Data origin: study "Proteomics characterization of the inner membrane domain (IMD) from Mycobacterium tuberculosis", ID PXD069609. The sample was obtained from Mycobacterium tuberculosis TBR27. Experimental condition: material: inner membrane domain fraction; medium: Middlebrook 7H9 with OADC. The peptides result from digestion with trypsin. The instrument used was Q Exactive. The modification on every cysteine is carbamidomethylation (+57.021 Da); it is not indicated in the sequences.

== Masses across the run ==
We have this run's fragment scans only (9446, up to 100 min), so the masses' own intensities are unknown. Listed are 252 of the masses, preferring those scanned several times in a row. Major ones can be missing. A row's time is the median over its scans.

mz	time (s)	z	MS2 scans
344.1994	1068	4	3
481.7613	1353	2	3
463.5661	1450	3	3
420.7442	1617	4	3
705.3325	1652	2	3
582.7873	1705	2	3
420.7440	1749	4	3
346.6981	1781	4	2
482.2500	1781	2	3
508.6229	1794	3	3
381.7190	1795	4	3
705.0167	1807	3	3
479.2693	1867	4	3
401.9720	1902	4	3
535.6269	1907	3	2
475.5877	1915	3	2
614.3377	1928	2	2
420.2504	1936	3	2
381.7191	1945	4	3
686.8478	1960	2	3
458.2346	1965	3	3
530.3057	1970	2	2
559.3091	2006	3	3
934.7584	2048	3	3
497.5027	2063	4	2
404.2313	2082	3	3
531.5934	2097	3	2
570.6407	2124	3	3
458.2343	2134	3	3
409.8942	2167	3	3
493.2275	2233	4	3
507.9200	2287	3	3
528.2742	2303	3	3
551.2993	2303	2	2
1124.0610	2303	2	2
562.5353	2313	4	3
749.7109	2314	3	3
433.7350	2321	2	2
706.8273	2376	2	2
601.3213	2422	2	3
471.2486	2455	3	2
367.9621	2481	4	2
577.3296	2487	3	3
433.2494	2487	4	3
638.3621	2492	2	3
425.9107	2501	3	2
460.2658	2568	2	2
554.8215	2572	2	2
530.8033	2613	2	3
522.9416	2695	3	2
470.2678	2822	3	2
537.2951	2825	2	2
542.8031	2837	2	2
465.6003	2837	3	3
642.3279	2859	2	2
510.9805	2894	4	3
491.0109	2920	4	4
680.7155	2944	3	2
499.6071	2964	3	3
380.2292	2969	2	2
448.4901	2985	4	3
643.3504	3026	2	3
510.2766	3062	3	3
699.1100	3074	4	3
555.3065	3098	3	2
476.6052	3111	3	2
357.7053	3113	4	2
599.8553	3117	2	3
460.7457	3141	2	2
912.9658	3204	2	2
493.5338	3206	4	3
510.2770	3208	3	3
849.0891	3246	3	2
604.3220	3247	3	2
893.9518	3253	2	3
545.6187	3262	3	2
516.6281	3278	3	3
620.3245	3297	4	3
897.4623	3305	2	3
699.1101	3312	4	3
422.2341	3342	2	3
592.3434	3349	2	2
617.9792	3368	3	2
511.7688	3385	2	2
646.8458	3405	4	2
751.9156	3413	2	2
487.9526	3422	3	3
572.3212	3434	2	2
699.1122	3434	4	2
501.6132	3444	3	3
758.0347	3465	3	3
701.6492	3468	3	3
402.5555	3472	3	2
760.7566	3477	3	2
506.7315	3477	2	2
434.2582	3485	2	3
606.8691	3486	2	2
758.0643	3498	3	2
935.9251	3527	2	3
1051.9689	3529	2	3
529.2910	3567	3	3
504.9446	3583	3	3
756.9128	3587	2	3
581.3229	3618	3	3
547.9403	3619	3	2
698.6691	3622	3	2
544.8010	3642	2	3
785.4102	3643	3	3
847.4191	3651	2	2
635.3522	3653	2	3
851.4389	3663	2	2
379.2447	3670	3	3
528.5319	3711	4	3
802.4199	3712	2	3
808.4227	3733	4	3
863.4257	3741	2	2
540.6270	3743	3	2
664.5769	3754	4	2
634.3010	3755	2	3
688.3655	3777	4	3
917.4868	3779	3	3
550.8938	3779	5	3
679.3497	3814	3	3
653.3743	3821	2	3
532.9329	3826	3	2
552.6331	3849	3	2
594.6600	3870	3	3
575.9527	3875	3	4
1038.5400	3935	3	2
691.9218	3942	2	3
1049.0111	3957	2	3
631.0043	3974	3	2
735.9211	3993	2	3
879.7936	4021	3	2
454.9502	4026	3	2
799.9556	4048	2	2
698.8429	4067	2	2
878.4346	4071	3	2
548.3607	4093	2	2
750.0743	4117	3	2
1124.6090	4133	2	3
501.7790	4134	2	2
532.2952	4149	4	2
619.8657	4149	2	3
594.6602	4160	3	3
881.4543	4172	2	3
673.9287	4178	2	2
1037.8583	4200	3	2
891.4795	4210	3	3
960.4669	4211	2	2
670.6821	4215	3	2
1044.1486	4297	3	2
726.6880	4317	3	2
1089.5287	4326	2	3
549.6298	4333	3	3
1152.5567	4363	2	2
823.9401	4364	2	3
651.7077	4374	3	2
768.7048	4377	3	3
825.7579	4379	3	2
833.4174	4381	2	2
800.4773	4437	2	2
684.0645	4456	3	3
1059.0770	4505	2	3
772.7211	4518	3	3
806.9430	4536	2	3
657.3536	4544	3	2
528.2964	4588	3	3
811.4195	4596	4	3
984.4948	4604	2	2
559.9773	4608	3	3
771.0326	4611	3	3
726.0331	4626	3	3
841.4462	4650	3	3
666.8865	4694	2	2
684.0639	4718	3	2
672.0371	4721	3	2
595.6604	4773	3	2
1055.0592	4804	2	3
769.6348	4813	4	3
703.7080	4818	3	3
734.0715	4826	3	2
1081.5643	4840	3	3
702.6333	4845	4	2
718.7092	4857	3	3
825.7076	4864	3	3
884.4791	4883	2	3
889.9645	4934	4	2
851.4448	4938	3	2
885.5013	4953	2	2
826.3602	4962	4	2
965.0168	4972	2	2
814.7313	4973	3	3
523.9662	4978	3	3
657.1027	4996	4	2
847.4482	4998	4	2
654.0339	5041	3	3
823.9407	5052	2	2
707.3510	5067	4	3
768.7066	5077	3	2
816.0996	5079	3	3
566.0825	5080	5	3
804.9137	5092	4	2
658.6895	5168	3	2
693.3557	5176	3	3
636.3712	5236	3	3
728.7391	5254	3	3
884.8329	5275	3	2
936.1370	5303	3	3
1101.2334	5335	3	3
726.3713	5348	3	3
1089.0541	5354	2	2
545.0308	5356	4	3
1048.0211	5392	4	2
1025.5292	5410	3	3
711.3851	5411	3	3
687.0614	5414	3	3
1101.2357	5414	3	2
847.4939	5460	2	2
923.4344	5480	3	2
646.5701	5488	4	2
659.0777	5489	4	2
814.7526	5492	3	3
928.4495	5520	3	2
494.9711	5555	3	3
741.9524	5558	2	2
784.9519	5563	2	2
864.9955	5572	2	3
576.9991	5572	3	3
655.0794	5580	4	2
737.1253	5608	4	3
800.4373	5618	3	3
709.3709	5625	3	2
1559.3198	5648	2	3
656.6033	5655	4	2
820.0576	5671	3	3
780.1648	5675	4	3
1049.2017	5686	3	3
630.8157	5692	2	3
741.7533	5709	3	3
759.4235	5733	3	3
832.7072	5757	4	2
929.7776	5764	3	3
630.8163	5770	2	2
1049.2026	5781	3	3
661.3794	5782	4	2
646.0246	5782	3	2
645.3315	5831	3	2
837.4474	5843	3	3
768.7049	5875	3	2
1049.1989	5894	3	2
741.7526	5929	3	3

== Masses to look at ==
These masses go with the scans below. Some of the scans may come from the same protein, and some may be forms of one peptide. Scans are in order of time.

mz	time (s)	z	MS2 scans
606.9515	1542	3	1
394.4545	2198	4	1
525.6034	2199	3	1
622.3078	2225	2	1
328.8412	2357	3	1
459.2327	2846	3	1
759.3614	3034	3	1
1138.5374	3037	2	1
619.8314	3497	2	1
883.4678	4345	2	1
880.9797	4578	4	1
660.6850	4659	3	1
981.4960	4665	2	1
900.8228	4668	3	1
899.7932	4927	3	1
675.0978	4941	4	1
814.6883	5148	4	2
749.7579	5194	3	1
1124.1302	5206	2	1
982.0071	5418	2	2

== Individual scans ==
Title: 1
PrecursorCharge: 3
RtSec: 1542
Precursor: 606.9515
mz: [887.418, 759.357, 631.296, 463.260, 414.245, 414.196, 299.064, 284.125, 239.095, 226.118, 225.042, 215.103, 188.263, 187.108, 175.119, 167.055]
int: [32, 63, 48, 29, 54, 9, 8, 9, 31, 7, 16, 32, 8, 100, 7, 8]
Interpreted peaks: y1 (175.12); y4 (414.25); y6 (631.30); y8 (759.36); y9 (887.42); b2 (215.10); b3-H2O (284.13); a2 (187.11)
Suggested sequence: DVSATSQATAQGAGCPAAR (confidence 0.90)

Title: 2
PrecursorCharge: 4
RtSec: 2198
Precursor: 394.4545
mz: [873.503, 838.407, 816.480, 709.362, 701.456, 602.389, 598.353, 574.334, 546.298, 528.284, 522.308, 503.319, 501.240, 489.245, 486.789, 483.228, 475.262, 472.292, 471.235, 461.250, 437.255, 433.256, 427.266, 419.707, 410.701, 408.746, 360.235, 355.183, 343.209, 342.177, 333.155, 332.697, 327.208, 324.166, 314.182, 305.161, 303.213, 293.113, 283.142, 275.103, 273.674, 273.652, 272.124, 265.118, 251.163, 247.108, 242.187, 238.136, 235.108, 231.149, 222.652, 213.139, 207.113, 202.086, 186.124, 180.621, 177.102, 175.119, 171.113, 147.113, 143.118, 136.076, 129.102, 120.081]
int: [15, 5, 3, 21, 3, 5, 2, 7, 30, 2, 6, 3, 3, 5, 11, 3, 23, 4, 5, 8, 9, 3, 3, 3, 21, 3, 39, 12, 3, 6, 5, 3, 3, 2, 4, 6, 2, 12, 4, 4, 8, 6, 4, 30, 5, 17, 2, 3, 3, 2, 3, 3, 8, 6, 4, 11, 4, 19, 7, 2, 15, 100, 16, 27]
Interpreted peaks: y1 (175.12); y2 (303.21); y3 (360.24); y3++ (180.62); y4 (475.26); y4++ (238.14); y5 (546.30); y5++ (273.65); y6 (709.36); y6++ (355.18); y7 (838.41); y7++ (419.71); y8++ (501.24); b2 (242.19); b5 (427.27); b6 (574.33); y3-NH3 (343.21); y5-H2O (528.28); y7-H2O++ (410.70); int(KG) (186.12); int(YA-CO) (207.11); int(YA) (235.11); int(YE-CO) (265.12); int(YE-H2O) (275.10); int(YE) (293.11); int(KGAG) (314.18); int(GAGF) (333.16); imm F (120.08); imm Y (136.08)
Suggested sequence: LKGAGFYEYADGKR (confidence 0.99)

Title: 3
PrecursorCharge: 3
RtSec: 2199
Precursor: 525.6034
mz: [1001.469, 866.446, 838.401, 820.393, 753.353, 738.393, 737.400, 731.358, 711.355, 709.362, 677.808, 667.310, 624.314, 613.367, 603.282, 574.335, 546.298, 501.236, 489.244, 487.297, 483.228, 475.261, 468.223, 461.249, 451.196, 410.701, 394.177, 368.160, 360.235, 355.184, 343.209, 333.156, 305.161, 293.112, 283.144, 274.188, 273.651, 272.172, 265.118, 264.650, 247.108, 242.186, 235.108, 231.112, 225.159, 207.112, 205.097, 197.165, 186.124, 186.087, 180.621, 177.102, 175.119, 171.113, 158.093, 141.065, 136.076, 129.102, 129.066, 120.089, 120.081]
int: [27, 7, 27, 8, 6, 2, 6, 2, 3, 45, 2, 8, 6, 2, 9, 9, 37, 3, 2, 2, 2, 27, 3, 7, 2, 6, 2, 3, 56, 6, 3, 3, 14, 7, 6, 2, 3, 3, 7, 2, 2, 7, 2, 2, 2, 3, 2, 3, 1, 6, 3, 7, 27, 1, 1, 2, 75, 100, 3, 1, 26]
The same neutral mass as scan 2, at another charge and at about the same time. Shared peaks include scan 2's y3++, y4, y5, y5++, y6, y6++, y7 and y8++.
Interpreted peaks: y1 (175.12); y3 (360.24); y3++ (180.62); y4 (475.26); y5 (546.30); y5++ (273.65); y6 (709.36); y6++ (355.18); y7 (838.40); y8 (1001.47); y8++ (501.24); y10++ (603.28); y12++ (667.31); y13++ (731.36); b2 (242.19); b6 (574.34); b7 (737.40); b8 (866.45); y1-NH3 (158.09); y3-NH3 (343.21); y5-H2O++ (264.65); y7-H2O (820.39); y7-H2O++ (410.70); b2-NH3 (225.16); int(GA) (129.07); int(GF-CO) (177.10); int(GAG) (186.09); int(KG) (186.12); int(GF) (205.10); int(YA-CO) (207.11); int(YA) (235.11); int(YE-CO) (265.12); int(YE) (293.11); int(GAGF) (333.16); int(GFY) (368.16); imm F (120.08); imm Y (136.08); b7 M+1 (738.39)
Suggested sequence: LKGAGFYEYADGKR (confidence 0.99)

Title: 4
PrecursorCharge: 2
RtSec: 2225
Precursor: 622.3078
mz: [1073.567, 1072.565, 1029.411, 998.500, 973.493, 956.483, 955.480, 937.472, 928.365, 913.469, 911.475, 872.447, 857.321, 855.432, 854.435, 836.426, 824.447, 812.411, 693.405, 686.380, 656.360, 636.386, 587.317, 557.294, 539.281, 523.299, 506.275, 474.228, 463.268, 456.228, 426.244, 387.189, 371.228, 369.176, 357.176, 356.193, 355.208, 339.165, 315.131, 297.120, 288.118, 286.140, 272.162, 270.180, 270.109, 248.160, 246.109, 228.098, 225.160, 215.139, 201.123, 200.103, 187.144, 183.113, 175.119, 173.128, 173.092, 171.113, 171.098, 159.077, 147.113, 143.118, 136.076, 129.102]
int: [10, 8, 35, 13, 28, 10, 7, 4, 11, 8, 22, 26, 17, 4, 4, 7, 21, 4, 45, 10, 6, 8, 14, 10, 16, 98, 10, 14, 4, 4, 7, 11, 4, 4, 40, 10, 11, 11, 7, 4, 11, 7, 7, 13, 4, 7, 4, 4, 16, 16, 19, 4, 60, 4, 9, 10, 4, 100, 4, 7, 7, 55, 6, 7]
Interpreted peaks: y1 (175.12); y4 (426.24); y5 (523.30); y6 (636.39); y7 (693.41); y8 (824.45); y9 (911.48); y10 (998.50); b3 (246.11); y5-NH3 (506.28); b3-H2O (228.10); b4-H2O (315.13)
Suggested sequence: SGTSSMGLPPGPR (confidence 0.99)

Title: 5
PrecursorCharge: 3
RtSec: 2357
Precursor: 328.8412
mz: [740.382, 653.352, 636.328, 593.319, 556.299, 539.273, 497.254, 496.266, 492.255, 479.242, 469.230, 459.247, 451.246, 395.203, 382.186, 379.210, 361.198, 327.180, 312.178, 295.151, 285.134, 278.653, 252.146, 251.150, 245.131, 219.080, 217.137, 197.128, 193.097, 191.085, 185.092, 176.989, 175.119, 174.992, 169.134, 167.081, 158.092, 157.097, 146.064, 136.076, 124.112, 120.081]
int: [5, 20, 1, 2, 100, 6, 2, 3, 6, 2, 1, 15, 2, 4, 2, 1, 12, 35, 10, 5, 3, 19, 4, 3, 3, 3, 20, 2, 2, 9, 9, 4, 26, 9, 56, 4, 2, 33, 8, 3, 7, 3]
Interpreted peaks: y1 (175.12); y2 (312.18); y3 (459.25); y4 (556.30); y4++ (278.65); y5 (653.35); y5++ (327.18); y6 (740.38); b2 (245.13); y1-NH3 (158.09); y2-NH3 (295.15); y4-NH3 (539.27); y5-NH3 (636.33); a2 (217.14); int(SP-CO) (157.10); int(SP-H2O) (167.08); int(SP) (185.09); int(MS-CO) (191.09); int(MS) (219.08); int(FH) (285.13); int(PFH) (382.19); int(PPFH) (479.24); imm F (120.08)
Suggested sequence: LMSPPFHR (confidence 0.99)

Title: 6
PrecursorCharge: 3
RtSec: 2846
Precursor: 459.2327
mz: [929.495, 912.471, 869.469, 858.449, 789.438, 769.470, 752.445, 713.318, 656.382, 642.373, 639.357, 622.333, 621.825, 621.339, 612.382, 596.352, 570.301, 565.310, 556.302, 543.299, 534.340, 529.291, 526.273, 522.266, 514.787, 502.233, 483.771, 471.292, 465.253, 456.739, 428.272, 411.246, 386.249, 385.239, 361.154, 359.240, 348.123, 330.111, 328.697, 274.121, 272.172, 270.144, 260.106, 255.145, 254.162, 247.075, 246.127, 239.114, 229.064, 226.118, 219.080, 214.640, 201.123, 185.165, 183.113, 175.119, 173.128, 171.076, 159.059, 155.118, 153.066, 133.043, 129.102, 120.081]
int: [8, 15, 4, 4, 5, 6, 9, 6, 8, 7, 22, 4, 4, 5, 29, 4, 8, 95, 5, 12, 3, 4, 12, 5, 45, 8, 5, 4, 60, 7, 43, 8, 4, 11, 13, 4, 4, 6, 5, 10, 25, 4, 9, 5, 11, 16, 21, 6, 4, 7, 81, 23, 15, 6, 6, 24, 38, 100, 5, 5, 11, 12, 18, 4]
Interpreted peaks: y1 (175.12); y2 (272.17); y3 (428.27); y3++ (214.64); y4 (543.30); y5 (656.38); y5++ (328.70); y6 (769.47); y6++ (385.24); y7 (929.50); y7++ (465.25); y8++ (514.79); y9++ (565.31); b2 (247.08); b3 (348.12); y2-H2O (254.16); y2-NH3 (255.15); y3-NH3 (411.25); y4-NH3 (526.27); y5-NH3 (639.36); y6-NH3 (752.45); y7-NH3 (912.47); y7-NH3++ (456.74); y9-H2O++ (556.30); y10-H2O++ (621.83); b2-H2O (229.06); b3-H2O (330.11); a2 (219.08); int(TV-CO) (173.13); int(TV-H2O) (183.11); int(TV) (201.12); int(CI-CO) (246.13); int(VC) (260.11); int(CI) (274.12); int(TVC) (361.15); int(CILD) (502.23); imm C(cam) (133.04); y10-H2O++ M+1 (622.33)
Suggested sequence: DMTVCILDRPR (confidence 0.99)

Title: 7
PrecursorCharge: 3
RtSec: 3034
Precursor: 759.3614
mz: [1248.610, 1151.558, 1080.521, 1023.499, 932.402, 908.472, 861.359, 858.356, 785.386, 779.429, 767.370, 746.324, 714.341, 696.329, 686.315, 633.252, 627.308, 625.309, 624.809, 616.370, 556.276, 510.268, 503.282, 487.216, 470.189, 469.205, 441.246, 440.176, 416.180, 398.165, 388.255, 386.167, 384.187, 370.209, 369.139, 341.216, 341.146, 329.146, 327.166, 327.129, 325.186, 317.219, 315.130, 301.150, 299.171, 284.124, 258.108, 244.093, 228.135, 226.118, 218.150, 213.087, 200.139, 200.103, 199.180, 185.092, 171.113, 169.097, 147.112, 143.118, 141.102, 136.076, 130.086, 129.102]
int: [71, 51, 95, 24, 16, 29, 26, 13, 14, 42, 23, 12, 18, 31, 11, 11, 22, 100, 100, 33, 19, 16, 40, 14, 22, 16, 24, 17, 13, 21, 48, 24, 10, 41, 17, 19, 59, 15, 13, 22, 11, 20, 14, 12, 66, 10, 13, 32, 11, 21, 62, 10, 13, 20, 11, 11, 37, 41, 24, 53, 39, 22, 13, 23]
Interpreted peaks: y1 (147.11); y2 (218.15); y3 (317.22); y4 (388.26); y5 (503.28); y6 (616.37); y7 (779.43); y8 (908.47); y9 (1023.50); y10 (1080.52); y11 (1151.56); y12 (1248.61); y12++ (624.81); b2 (171.11); b3 (299.17); b4 (370.21); b5 (441.25); b6 (556.28); b7 (627.31); b8 (714.34); b9 (785.39); y1-H2O (129.10); y1-NH3 (130.09); y2-H2O (200.14); b8-H2O (696.33); b9-H2O (767.37); a2 (143.12); int(PA-CO) (141.10); int(PA) (169.10); int(DP-CO) (185.09); int(QA) (200.10); int(DP) (213.09); int(PAG) (226.12); int(VQ) (228.14); int(AGD) (244.09); int(AAD) (258.11); int(DPA) (284.12); int(ASAA) (301.15); int(AAGD) (315.13); int(AADA) (329.15); int(AGDP) (341.15); int(QAAD) (386.17); int(PAGDE) (470.19); int(PAGDEY) (633.25); imm Y (136.08); y12++ M+1 (625.31)
Suggested sequence: AVQAADASAAGDPAGDEYLDAVAK (confidence 0.99)

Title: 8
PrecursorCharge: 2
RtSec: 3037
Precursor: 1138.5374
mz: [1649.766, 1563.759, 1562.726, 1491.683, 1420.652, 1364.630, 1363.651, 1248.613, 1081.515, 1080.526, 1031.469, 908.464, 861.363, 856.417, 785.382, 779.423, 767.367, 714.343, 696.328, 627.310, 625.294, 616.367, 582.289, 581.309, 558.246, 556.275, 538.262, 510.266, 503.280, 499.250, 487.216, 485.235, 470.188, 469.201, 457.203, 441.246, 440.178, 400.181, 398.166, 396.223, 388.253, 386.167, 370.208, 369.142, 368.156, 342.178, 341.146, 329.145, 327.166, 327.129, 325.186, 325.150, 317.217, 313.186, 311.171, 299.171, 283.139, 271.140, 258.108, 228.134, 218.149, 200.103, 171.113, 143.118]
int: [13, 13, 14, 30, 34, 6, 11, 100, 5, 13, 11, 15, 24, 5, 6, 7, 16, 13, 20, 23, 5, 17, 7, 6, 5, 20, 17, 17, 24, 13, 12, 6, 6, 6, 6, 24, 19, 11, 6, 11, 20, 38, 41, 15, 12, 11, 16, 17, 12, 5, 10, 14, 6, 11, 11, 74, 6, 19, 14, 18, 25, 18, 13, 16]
Same neutral mass as scan 7, at another charge and at about the same time. The peaks in common include that scan's y3, y4, y5, y6, y7, y8, y10 and y12.
Interpreted peaks: y2 (218.15); y3 (317.22); y4 (388.25); y5 (503.28); y6 (616.37); y7 (779.42); y8 (908.46); y10 (1080.53); y12 (1248.61); y13 (1363.65); y14 (1420.65); y15 (1491.68); y16 (1562.73); y17 (1649.77); b2 (171.11); b3 (299.17); b4 (370.21); b5 (441.25); b6 (556.28); b7 (627.31); b8 (714.34); b9 (785.38); b10 (856.42); b6-H2O (538.26); b8-H2O (696.33); b9-H2O (767.37); a2 (143.12); int(QA) (200.10); int(VQ) (228.13); int(AAD) (258.11); int(QAA) (271.14); int(AADA) (329.15); int(AGDP) (341.15); int(QAAD) (386.17); int(PAGDE) (470.19); y10 M+1 (1081.52)
Suggested sequence: AVQAADASAAGDPAGDEYLDAVAK (confidence 0.99)

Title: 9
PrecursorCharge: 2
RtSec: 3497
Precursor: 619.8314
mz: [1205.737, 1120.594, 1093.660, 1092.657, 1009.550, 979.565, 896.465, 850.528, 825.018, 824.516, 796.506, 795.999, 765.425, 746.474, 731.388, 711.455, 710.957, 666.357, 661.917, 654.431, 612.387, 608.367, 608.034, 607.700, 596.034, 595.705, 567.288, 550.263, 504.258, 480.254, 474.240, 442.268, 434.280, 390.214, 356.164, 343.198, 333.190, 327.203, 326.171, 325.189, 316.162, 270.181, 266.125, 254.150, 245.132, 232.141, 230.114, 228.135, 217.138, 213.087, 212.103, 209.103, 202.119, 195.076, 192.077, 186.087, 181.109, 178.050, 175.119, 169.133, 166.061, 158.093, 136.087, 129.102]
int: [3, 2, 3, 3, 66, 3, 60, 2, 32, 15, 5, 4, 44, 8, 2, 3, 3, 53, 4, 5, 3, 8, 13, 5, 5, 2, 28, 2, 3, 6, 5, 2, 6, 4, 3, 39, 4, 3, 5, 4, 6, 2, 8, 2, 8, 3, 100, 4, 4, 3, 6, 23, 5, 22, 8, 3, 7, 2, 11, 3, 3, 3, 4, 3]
Interpreted peaks: y1 (175.12); y2 (232.14); y3 (333.19); y4 (480.25); y5 (567.29); y6 (666.36); y7 (765.43); y8 (896.47); y9 (1009.55); b2 (230.11); b3 (343.20); b4 (474.24); y1-NH3 (158.09); y3-NH3 (316.16); y5-NH3 (550.26); b2-H2O (212.10); b2-NH3 (213.09); b3-H2O (325.19); b3-NH3 (326.17); a2 (202.12); int(LM-CO) (217.14); int(LM) (245.13)
Suggested sequence: TQLMVVSFTGR (confidence 0.99)

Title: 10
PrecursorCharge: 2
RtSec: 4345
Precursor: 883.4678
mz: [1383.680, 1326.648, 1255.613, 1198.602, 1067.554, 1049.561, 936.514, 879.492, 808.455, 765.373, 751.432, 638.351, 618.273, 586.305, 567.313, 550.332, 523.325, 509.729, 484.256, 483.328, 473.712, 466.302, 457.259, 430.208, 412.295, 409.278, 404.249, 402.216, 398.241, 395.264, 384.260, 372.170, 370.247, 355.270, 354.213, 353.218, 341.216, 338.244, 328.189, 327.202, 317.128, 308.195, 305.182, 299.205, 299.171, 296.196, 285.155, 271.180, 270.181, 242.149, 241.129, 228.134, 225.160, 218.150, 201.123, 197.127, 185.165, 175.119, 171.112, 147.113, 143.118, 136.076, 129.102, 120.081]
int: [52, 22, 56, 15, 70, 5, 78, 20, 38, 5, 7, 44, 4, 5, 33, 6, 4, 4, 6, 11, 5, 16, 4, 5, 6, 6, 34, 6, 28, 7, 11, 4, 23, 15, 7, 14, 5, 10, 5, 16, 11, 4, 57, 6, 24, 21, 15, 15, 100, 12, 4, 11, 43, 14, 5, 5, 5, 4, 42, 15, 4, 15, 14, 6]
Interpreted peaks: y1 (147.11); y2 (218.15); y3 (305.18); y4 (404.25); y5 (567.31); y6 (638.35); y7 (751.43); y8 (808.46); y9 (879.49); y10 (936.51); y11 (1067.55); y12 (1198.60); y13 (1255.61); y14 (1326.65); y15 (1383.68); b2 (171.11); b3 (270.18); y1-H2O (129.10); y2-NH3 (201.12); b7-H2O (550.33); a2 (143.12); int(LGA) (242.15); int(LGAG) (299.17); int(GAGM) (317.13); int(GVLG) (327.20); int(VLGA) (341.22); imm Y (136.08); b3 M+1 (271.18)
Suggested sequence: IGVLGAGMMGAGIAYVSAK (confidence 0.99)

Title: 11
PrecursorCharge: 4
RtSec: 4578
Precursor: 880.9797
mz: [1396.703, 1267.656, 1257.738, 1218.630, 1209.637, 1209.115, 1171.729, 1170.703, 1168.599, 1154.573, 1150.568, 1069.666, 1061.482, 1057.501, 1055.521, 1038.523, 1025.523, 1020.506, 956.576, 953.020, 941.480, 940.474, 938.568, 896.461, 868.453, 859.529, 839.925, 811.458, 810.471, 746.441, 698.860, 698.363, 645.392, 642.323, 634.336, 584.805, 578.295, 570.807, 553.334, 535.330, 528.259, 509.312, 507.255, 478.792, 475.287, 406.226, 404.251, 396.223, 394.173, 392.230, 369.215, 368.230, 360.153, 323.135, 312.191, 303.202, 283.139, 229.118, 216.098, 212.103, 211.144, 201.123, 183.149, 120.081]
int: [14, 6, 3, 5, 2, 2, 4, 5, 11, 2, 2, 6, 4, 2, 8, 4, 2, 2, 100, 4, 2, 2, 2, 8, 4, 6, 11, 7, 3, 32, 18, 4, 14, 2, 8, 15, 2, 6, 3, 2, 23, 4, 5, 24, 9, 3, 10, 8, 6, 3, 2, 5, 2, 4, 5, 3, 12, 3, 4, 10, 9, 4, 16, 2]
Interpreted peaks: y3 (303.20); y4 (404.25); y5 (475.29); y7 (645.39); y8 (746.44); y9 (859.53); y10 (956.58); y10++ (478.79); y11 (1069.67); y11++ (535.33); y12 (1170.70); y13 (1257.74); b6 (698.36); b7 (811.46); b7++ (406.23); b8 (940.47); b9 (1055.52); b9++ (528.26); b10 (1168.60); b10++ (584.81); b11 (1267.66); b11++ (634.34); b12 (1396.70); b12++ (698.86); b15++ (839.93); b16++ (896.46); b17++ (953.02); y10-H2O (938.57); b10-H2O (1150.57); int(LP-CO) (183.15); int(DI-CO) (201.12); int(LP) (211.14); int(PN) (212.10); int(NT) (216.10); int(DI) (229.12); int(PNA) (283.14); int(TLP) (312.19); int(GSNT) (360.15); int(PITG) (369.22); int(PNAI) (396.22); int(PNAIL) (509.31); int(PITGLA) (553.33); imm F (120.08); b8 M+1 (941.48)
Suggested sequence: HKVFGEIEDIVEPNAILGSNTSTLPITGLATGVK (confidence 0.99)

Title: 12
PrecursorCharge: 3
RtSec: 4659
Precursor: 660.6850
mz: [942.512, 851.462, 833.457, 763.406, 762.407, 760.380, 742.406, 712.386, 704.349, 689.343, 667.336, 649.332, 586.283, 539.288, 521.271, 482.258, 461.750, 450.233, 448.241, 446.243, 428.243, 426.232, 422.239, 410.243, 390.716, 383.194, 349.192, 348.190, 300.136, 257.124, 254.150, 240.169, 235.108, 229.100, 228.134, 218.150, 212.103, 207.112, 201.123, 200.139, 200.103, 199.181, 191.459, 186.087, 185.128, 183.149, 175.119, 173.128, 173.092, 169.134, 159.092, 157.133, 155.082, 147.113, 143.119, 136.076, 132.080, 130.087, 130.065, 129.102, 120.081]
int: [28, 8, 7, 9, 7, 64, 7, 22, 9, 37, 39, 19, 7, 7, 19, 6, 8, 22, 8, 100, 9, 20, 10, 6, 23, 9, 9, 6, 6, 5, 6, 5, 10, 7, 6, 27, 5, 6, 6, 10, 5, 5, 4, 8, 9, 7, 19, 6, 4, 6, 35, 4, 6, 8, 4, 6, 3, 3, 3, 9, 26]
Interpreted peaks: y1 (147.11); y2 (218.15); y3 (349.19); y4 (446.24); y6 (689.34); y7 (760.38); b2 (200.10); b3 (257.12); b7 (667.34); b9 (851.46); y1-H2O (129.10); y1-NH3 (130.09); y2-H2O (200.14); y2-NH3 (201.12); b5-NH3 (450.23); b6-NH3 (521.27); b7-H2O (649.33); b8-H2O (762.41); b9-H2O (833.46); int(GP) (155.08); int(IA-CO) (157.13); int(IA) (185.13); int(AN) (186.09); int(NI) (228.13); int(PM) (229.10); int(PMA) (300.14); imm W (159.09)
Suggested sequence: QAGPIAEIAAANIAGWPMAK (confidence 0.99)

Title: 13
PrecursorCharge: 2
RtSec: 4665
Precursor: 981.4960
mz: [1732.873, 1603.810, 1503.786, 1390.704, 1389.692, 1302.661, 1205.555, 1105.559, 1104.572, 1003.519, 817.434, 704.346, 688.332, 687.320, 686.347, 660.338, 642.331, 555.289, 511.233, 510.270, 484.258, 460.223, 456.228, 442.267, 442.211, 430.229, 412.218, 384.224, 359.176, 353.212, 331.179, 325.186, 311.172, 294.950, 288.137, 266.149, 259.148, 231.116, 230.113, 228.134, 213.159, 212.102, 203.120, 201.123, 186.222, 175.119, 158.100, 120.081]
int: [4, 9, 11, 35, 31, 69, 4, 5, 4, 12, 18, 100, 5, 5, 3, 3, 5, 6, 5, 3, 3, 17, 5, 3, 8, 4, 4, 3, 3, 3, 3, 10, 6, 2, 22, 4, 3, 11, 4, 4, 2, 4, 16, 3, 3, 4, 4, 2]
Interpreted peaks: y1 (175.12); y7 (704.35); y8 (817.43); y9 (1003.52); y10 (1104.57); y12 (1302.66); y13 (1389.69); y15 (1603.81); b2 (231.12); b3 (288.14); b4 (359.18); b5 (460.22); b7 (660.34); y7-NH3 (687.32); y13-H2O++ (686.35); b5-H2O (442.21); b6-H2O (555.29); b7-H2O (642.33); a2 (203.12); a4 (331.18); int(LS) (201.12); int(GAT-H2O) (212.10); int(VGA) (228.13); int(GAT) (230.11); imm F (120.08); y10 M+1 (1105.56); y13 M+1 (1390.70)
Suggested sequence: MVGATLSPTTWLPFGGGNR (confidence 0.98)

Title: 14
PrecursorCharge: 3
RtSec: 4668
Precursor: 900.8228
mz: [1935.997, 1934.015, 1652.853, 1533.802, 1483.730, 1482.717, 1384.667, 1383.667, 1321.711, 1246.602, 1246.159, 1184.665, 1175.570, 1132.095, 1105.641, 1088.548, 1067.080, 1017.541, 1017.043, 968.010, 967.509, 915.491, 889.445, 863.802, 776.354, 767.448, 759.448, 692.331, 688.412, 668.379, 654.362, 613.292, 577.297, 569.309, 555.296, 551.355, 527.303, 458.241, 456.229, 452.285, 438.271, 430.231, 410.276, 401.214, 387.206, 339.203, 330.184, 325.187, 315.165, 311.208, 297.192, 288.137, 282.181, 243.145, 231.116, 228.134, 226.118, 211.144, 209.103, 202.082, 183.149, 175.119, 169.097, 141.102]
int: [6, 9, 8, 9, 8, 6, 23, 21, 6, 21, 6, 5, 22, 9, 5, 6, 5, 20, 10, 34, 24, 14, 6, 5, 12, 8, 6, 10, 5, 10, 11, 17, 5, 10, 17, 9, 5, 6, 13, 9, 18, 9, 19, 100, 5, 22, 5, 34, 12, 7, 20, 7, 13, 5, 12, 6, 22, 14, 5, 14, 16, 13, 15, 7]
Interpreted peaks: y1 (175.12); y3 (401.21); y5 (613.29); y6 (776.35); y7 (889.45); y9 (1088.55); y10 (1175.57); y11 (1246.60); y12 (1383.67); y12++ (692.33); y13 (1482.72); y15 (1652.85); y18 (1934.02); y18++ (967.51); y19++ (1017.04); y21++ (1132.10); b2 (211.14); b3 (282.18); b4 (339.20); b5 (438.27); b6 (569.31); b7 (668.38); b8 (767.45); b12 (1105.64); a2 (183.15); a4 (311.21); a5 (410.28); int(PA-CO) (141.10); int(PA) (169.10); int(HA) (209.10); int(PAG) (226.12); int(AGV) (228.13); int(VM) (231.12); int(GVM) (288.14); int(PAGV) (325.19); int(VMV) (330.18); int(GVMV) (387.21); int(PAIGL) (452.29); int(PAGVM) (456.23); int(PAIGLV) (551.36); int(PAGVMV) (555.30); y18++ M+1 (968.01); y19++ M+1 (1017.54); y12 M+1 (1384.67); y13 M+1 (1483.73)
Suggested sequence: LPAGVMVVPAIGLVHASAQLYPDPER (confidence 0.99)
Probable co-eluting peptide: SNLIGMGVIPLQFPEGK (2+), giving b2 (202.08); b3 (315.17); y4 (430.23); y5 (577.30); y8 (915.49); y11 (1184.67)

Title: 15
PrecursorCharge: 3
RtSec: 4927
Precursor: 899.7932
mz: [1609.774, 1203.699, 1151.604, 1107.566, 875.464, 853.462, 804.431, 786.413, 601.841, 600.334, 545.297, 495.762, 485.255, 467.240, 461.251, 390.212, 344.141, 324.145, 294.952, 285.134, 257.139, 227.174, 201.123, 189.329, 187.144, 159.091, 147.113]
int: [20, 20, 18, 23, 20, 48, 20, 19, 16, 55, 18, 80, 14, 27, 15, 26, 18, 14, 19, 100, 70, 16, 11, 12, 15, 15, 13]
Interpreted peaks: y1 (147.11); y3 (390.21); y4 (461.25); y7 (804.43); y8 (875.46); y10 (1151.60); b2 (285.13); b4 (485.26); b8 (853.46); b9++ (495.76); b10++ (545.30); b11++ (601.84); y7-H2O (786.41); b4-H2O (467.24); a2 (257.14); int(SI) (201.12); imm W (159.09)
Suggested sequence: HFSIPLSAHVIDNDLYALTEAGWK (confidence 0.99)

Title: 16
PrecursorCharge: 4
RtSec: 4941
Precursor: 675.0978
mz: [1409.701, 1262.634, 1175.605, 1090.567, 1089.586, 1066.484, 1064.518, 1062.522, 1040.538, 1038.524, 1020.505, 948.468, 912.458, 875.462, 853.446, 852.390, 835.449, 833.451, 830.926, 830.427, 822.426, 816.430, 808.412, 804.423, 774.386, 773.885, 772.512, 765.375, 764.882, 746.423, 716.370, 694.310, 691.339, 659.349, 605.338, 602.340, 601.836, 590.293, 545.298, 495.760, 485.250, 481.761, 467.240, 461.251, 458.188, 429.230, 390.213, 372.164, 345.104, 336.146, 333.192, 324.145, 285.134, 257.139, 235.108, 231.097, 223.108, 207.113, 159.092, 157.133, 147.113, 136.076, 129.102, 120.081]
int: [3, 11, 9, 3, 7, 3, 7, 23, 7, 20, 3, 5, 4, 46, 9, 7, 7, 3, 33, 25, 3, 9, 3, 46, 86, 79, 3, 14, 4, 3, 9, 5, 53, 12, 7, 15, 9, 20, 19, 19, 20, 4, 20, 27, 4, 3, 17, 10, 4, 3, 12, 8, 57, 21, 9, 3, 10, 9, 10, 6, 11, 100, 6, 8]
Same neutral mass as scan 15, in a different charge state and at about the same time. Recurring here: that scan's b9++, b10++, b11++, y1, y3, y4, y7 and y8.
Interpreted peaks: y1 (147.11); y2 (333.19); y3 (390.21); y4 (461.25); y5 (590.29); y6 (691.34); y7 (804.42); y8 (875.46); y9 (1038.52); b2 (285.13); b3 (372.16); b4 (485.25); b9++ (495.76); b10 (1089.59); b10++ (545.30); b11++ (601.84); b12++ (659.35); b13++ (716.37); b14++ (773.89); b15++ (830.43); y1-H2O (129.10); y8-H2O++ (429.23); y9-H2O (1020.51); b4-H2O (467.24); b8-H2O (835.45); b14-H2O++ (764.88); b14-NH3++ (765.38); a2 (257.14); int(FS-CO) (207.11); int(TE) (231.10); int(FS) (235.11); int(DND) (345.10); int(IDND) (458.19); int(PLSAHV) (605.34); imm F (120.08); imm Y (136.08); imm W (159.09); b14++ M+1 (774.39); b15++ M+1 (830.93)
Suggested sequence: HFSIPLSAHVIDNDLYALTEAGWK (confidence 0.99)

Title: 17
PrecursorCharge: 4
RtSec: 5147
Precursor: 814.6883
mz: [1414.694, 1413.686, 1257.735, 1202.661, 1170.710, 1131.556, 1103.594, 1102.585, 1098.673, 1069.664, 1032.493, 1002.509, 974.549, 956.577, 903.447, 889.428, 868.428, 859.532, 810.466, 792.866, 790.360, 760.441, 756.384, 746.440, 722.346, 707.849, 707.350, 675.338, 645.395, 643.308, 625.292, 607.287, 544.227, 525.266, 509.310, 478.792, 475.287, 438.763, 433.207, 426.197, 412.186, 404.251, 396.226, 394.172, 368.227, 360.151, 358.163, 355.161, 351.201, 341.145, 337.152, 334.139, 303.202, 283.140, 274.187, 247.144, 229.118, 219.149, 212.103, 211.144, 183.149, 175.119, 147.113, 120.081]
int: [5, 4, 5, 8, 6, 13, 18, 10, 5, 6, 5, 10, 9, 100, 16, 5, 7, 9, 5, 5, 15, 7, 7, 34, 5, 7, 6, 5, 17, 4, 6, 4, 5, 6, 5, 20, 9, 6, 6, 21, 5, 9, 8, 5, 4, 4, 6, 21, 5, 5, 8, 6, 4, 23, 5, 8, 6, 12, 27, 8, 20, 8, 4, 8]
Compared with scan 11, this peptide measures about 265.17 Da lighter. The peaks in common include that scan's y7, y8, y9, y10, y10++, y11, y12 and y13. Moved by the same mass: that scan's b6 to 433.21 (b4 here), b9 to 790.36 (b7 here), b10 to 903.45 (b8 here), b11 to 1002.51 (b9 here), b12 to 1131.56 (b10 here).
Interpreted peaks: y1 (147.11); y3 (303.20); y4 (404.25); y5 (475.29); y7 (645.40); y8 (746.44); y9 (859.53); y10 (956.58); y10++ (478.79); y11 (1069.66); y12 (1170.71); y13 (1257.74); b2 (247.14); b4 (433.21); b6 (675.34); b7 (790.36); b8 (903.45); b9 (1002.51); b10 (1131.56); b13 (1413.69); a2 (219.15); int(LP-CO) (183.15); int(LP) (211.14); int(PN) (212.10); int(DI) (229.12); int(PNA) (283.14); int(FGE) (334.14); int(EPN) (341.15); int(IED) (358.16); int(GSNT) (360.15); int(PNAI) (396.23); int(EPNA) (412.19); int(PNAIL) (509.31); imm F (120.08); b13 M+1 (1414.69)
Suggested sequence: VFGEIEDIVEPNAILGSNTSTLPITGLATGVK (confidence 0.99)

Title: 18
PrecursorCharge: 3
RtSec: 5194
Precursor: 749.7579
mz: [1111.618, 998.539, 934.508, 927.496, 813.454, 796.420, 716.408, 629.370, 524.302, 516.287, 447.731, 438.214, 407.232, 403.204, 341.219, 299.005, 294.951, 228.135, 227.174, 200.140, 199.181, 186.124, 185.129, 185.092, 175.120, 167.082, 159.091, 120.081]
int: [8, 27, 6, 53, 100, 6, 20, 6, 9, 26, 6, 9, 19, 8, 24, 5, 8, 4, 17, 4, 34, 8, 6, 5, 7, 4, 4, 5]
Interpreted peaks: y1 (175.12); y3 (403.20); y4 (516.29); y5 (629.37); y6 (716.41); y7 (813.45); y7++ (407.23); y8 (927.50); y9 (998.54); y10 (1111.62); b2 (227.17); b3 (341.22); y7-NH3 (796.42); b9-H2O (934.51); a2 (199.18); int(PS-H2O) (167.08); int(PS) (185.09); int(LA) (185.13); int(LN-CO) (200.14); int(LN) (228.14); imm W (159.09)
Suggested sequence: LLNVGPWATLALANPSLLNNR (confidence 0.99)

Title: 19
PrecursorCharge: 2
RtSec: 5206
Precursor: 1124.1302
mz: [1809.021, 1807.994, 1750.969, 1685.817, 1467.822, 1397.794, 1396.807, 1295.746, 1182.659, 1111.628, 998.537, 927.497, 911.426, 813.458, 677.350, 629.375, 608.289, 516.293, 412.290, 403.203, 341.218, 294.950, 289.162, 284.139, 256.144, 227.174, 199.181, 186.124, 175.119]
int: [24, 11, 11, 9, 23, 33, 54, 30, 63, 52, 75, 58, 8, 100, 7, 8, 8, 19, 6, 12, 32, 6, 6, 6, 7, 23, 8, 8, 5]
Same neutral mass as scan 18, in a different charge state and at about the same time. Shared peaks include that scan's y1, y3, y4, y5, y7, y8, y9 and y10.
Interpreted peaks: y1 (175.12); y2 (289.16); y3 (403.20); y4 (516.29); y5 (629.38); y7 (813.46); y8 (927.50); y9 (998.54); y10 (1111.63); y11 (1182.66); y12 (1295.75); y13 (1396.81); y14 (1467.82); y16 (1750.97); y17 (1807.99); b2 (227.17); b3 (341.22); a2 (199.18); int(PW-CO) (256.14); int(PW) (284.14); y13 M+1 (1397.79); y17 M+1 (1809.02)
Suggested sequence: LLNVGPWATLALANPSLLNNR (confidence 0.99)

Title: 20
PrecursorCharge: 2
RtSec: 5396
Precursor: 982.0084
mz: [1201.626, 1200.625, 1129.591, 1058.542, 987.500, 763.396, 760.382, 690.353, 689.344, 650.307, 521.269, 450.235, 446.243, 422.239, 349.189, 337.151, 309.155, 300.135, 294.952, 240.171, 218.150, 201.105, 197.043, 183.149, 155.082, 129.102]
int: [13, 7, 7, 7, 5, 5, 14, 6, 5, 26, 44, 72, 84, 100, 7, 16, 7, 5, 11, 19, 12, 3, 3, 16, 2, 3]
Relative to scan 12, the neutral mass is about 17.03 Da lighter. Shared peaks include scan 12's y2, y3, y4, y6 and y7. Shifted by that mass: scan 12's b7 to 650.31.
Interpreted peaks: y2 (218.15); y3 (349.19); y4 (446.24); y6 (689.34); y7 (760.38); y9 (987.50); y10 (1058.54); y11 (1129.59); y12 (1200.63); b4 (337.15); b5 (450.24); b6 (521.27); b7 (650.31); b8 (763.40); y1-H2O (129.10); a2 (155.08); a4 (309.16); a5 (422.24); int(PMA) (300.14)
Suggested sequence: (-17.03)-QAGPIAEIAAANIAGWPMAK (confidence 0.99)

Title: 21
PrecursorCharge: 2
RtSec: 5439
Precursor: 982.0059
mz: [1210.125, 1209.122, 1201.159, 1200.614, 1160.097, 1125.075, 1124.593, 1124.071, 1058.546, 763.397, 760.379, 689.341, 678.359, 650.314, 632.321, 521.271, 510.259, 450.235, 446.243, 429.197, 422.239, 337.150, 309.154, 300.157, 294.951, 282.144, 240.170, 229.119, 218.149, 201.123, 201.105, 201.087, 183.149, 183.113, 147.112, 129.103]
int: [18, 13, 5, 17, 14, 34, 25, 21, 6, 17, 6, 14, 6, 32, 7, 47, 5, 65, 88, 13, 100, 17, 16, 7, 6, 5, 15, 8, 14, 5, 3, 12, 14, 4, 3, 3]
Same precursor as scan 20. Recurring here: that scan's b7, b8, y2, y4, y6, y7, y10 and y12.
Interpreted peaks: y1 (147.11); y2 (218.15); y4 (446.24); y5 (632.32); y6 (689.34); y7 (760.38); y10 (1058.55); y12 (1200.61); b4 (337.15); b5 (450.24); b6 (521.27); b7 (650.31); b8 (763.40); y1-H2O (129.10); y2-NH3 (201.12); a4 (309.15); a5 (422.24); int(AE) (201.09)
Suggested sequence: (-17.03)-QAGPIAEIAAANIAGWPMAK (confidence 0.99)

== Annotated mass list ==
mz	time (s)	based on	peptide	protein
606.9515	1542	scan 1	DVSATSQATAQGAGCPAAR	cyp135B1
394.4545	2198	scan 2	LKGAGFYEYADGKR	fadJ
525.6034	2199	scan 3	LKGAGFYEYADGKR	fadJ
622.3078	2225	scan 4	SGTSSMGLPPGPR	cyp135B1
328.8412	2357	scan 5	LMSPPFHR	cyp135B1
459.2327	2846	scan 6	DMTVCILDRPR	glpX
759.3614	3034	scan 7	AVQAADASAAGDPAGDEYLDAVAK	cyp135B1
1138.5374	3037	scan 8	AVQAADASAAGDPAGDEYLDAVAK	cyp135B1
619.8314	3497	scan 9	TQLMVVSFTGR	Protein of uncharacterized function (DUF385) (A0A0T5XWZ5)
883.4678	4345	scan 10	IGVLGAGMMGAGIAYVSAK	fadJ
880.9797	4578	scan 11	HKVFGEIEDIVEPNAILGSNTSTLPITGLATGVK	fadJ
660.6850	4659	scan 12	QAGPIAEIAAANIAGWPMAK	cyp135B1
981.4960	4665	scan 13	MVGATLSPTTWLPFGGGNR	cyp135B1
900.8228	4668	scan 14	LPAGVMVVPAIGLVHASAQLYPDPER	cyp135B1
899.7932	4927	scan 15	HFSIPLSAHVIDNDLYALTEAGWK	Protein of uncharacterized function (DUF385) (A0A0T5XWZ5)
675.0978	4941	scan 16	HFSIPLSAHVIDNDLYALTEAGWK	Protein of uncharacterized function (DUF385) (A0A0T5XWZ5)
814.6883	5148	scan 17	VFGEIEDIVEPNAILGSNTSTLPITGLATGVK	fadJ
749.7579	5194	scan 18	LLNVGPWATLALANPSLLNNR	cyp135B1
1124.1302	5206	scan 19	LLNVGPWATLALANPSLLNNR	cyp135B1
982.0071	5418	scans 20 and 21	(-17.03)-QAGPIAEIAAANIAGWPMAK	cyp135B1

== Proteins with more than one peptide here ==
- Scans 1, 4, 5, 7, 8, 12, 13, 14, 18, 19, 20 and 21: 8 peptides of Putative cytochrome P450 135B1 (cyp135B1, P9WPM9). These scans cover residues 2-14, 105-112, 118-137, 176-196, 287-310, 337-362, 368-386 and 443-461 of its 472 residues.
- Scans 2, 3, 10, 11 and 17: 4 peptides of Fatty acid oxidation complex subunit alpha (fadJ, A0A045IX35). These scans cover residues 328-346, 420-453 and 599-612 of its 720 residues.
- Scans 9, 15 and 16: 2 peptides of Protein of uncharacterized function (DUF385) (DKC2_0620, A0A0T5XWZ5). These scans cover residues 68-78 and 83-106 of its 192 residues.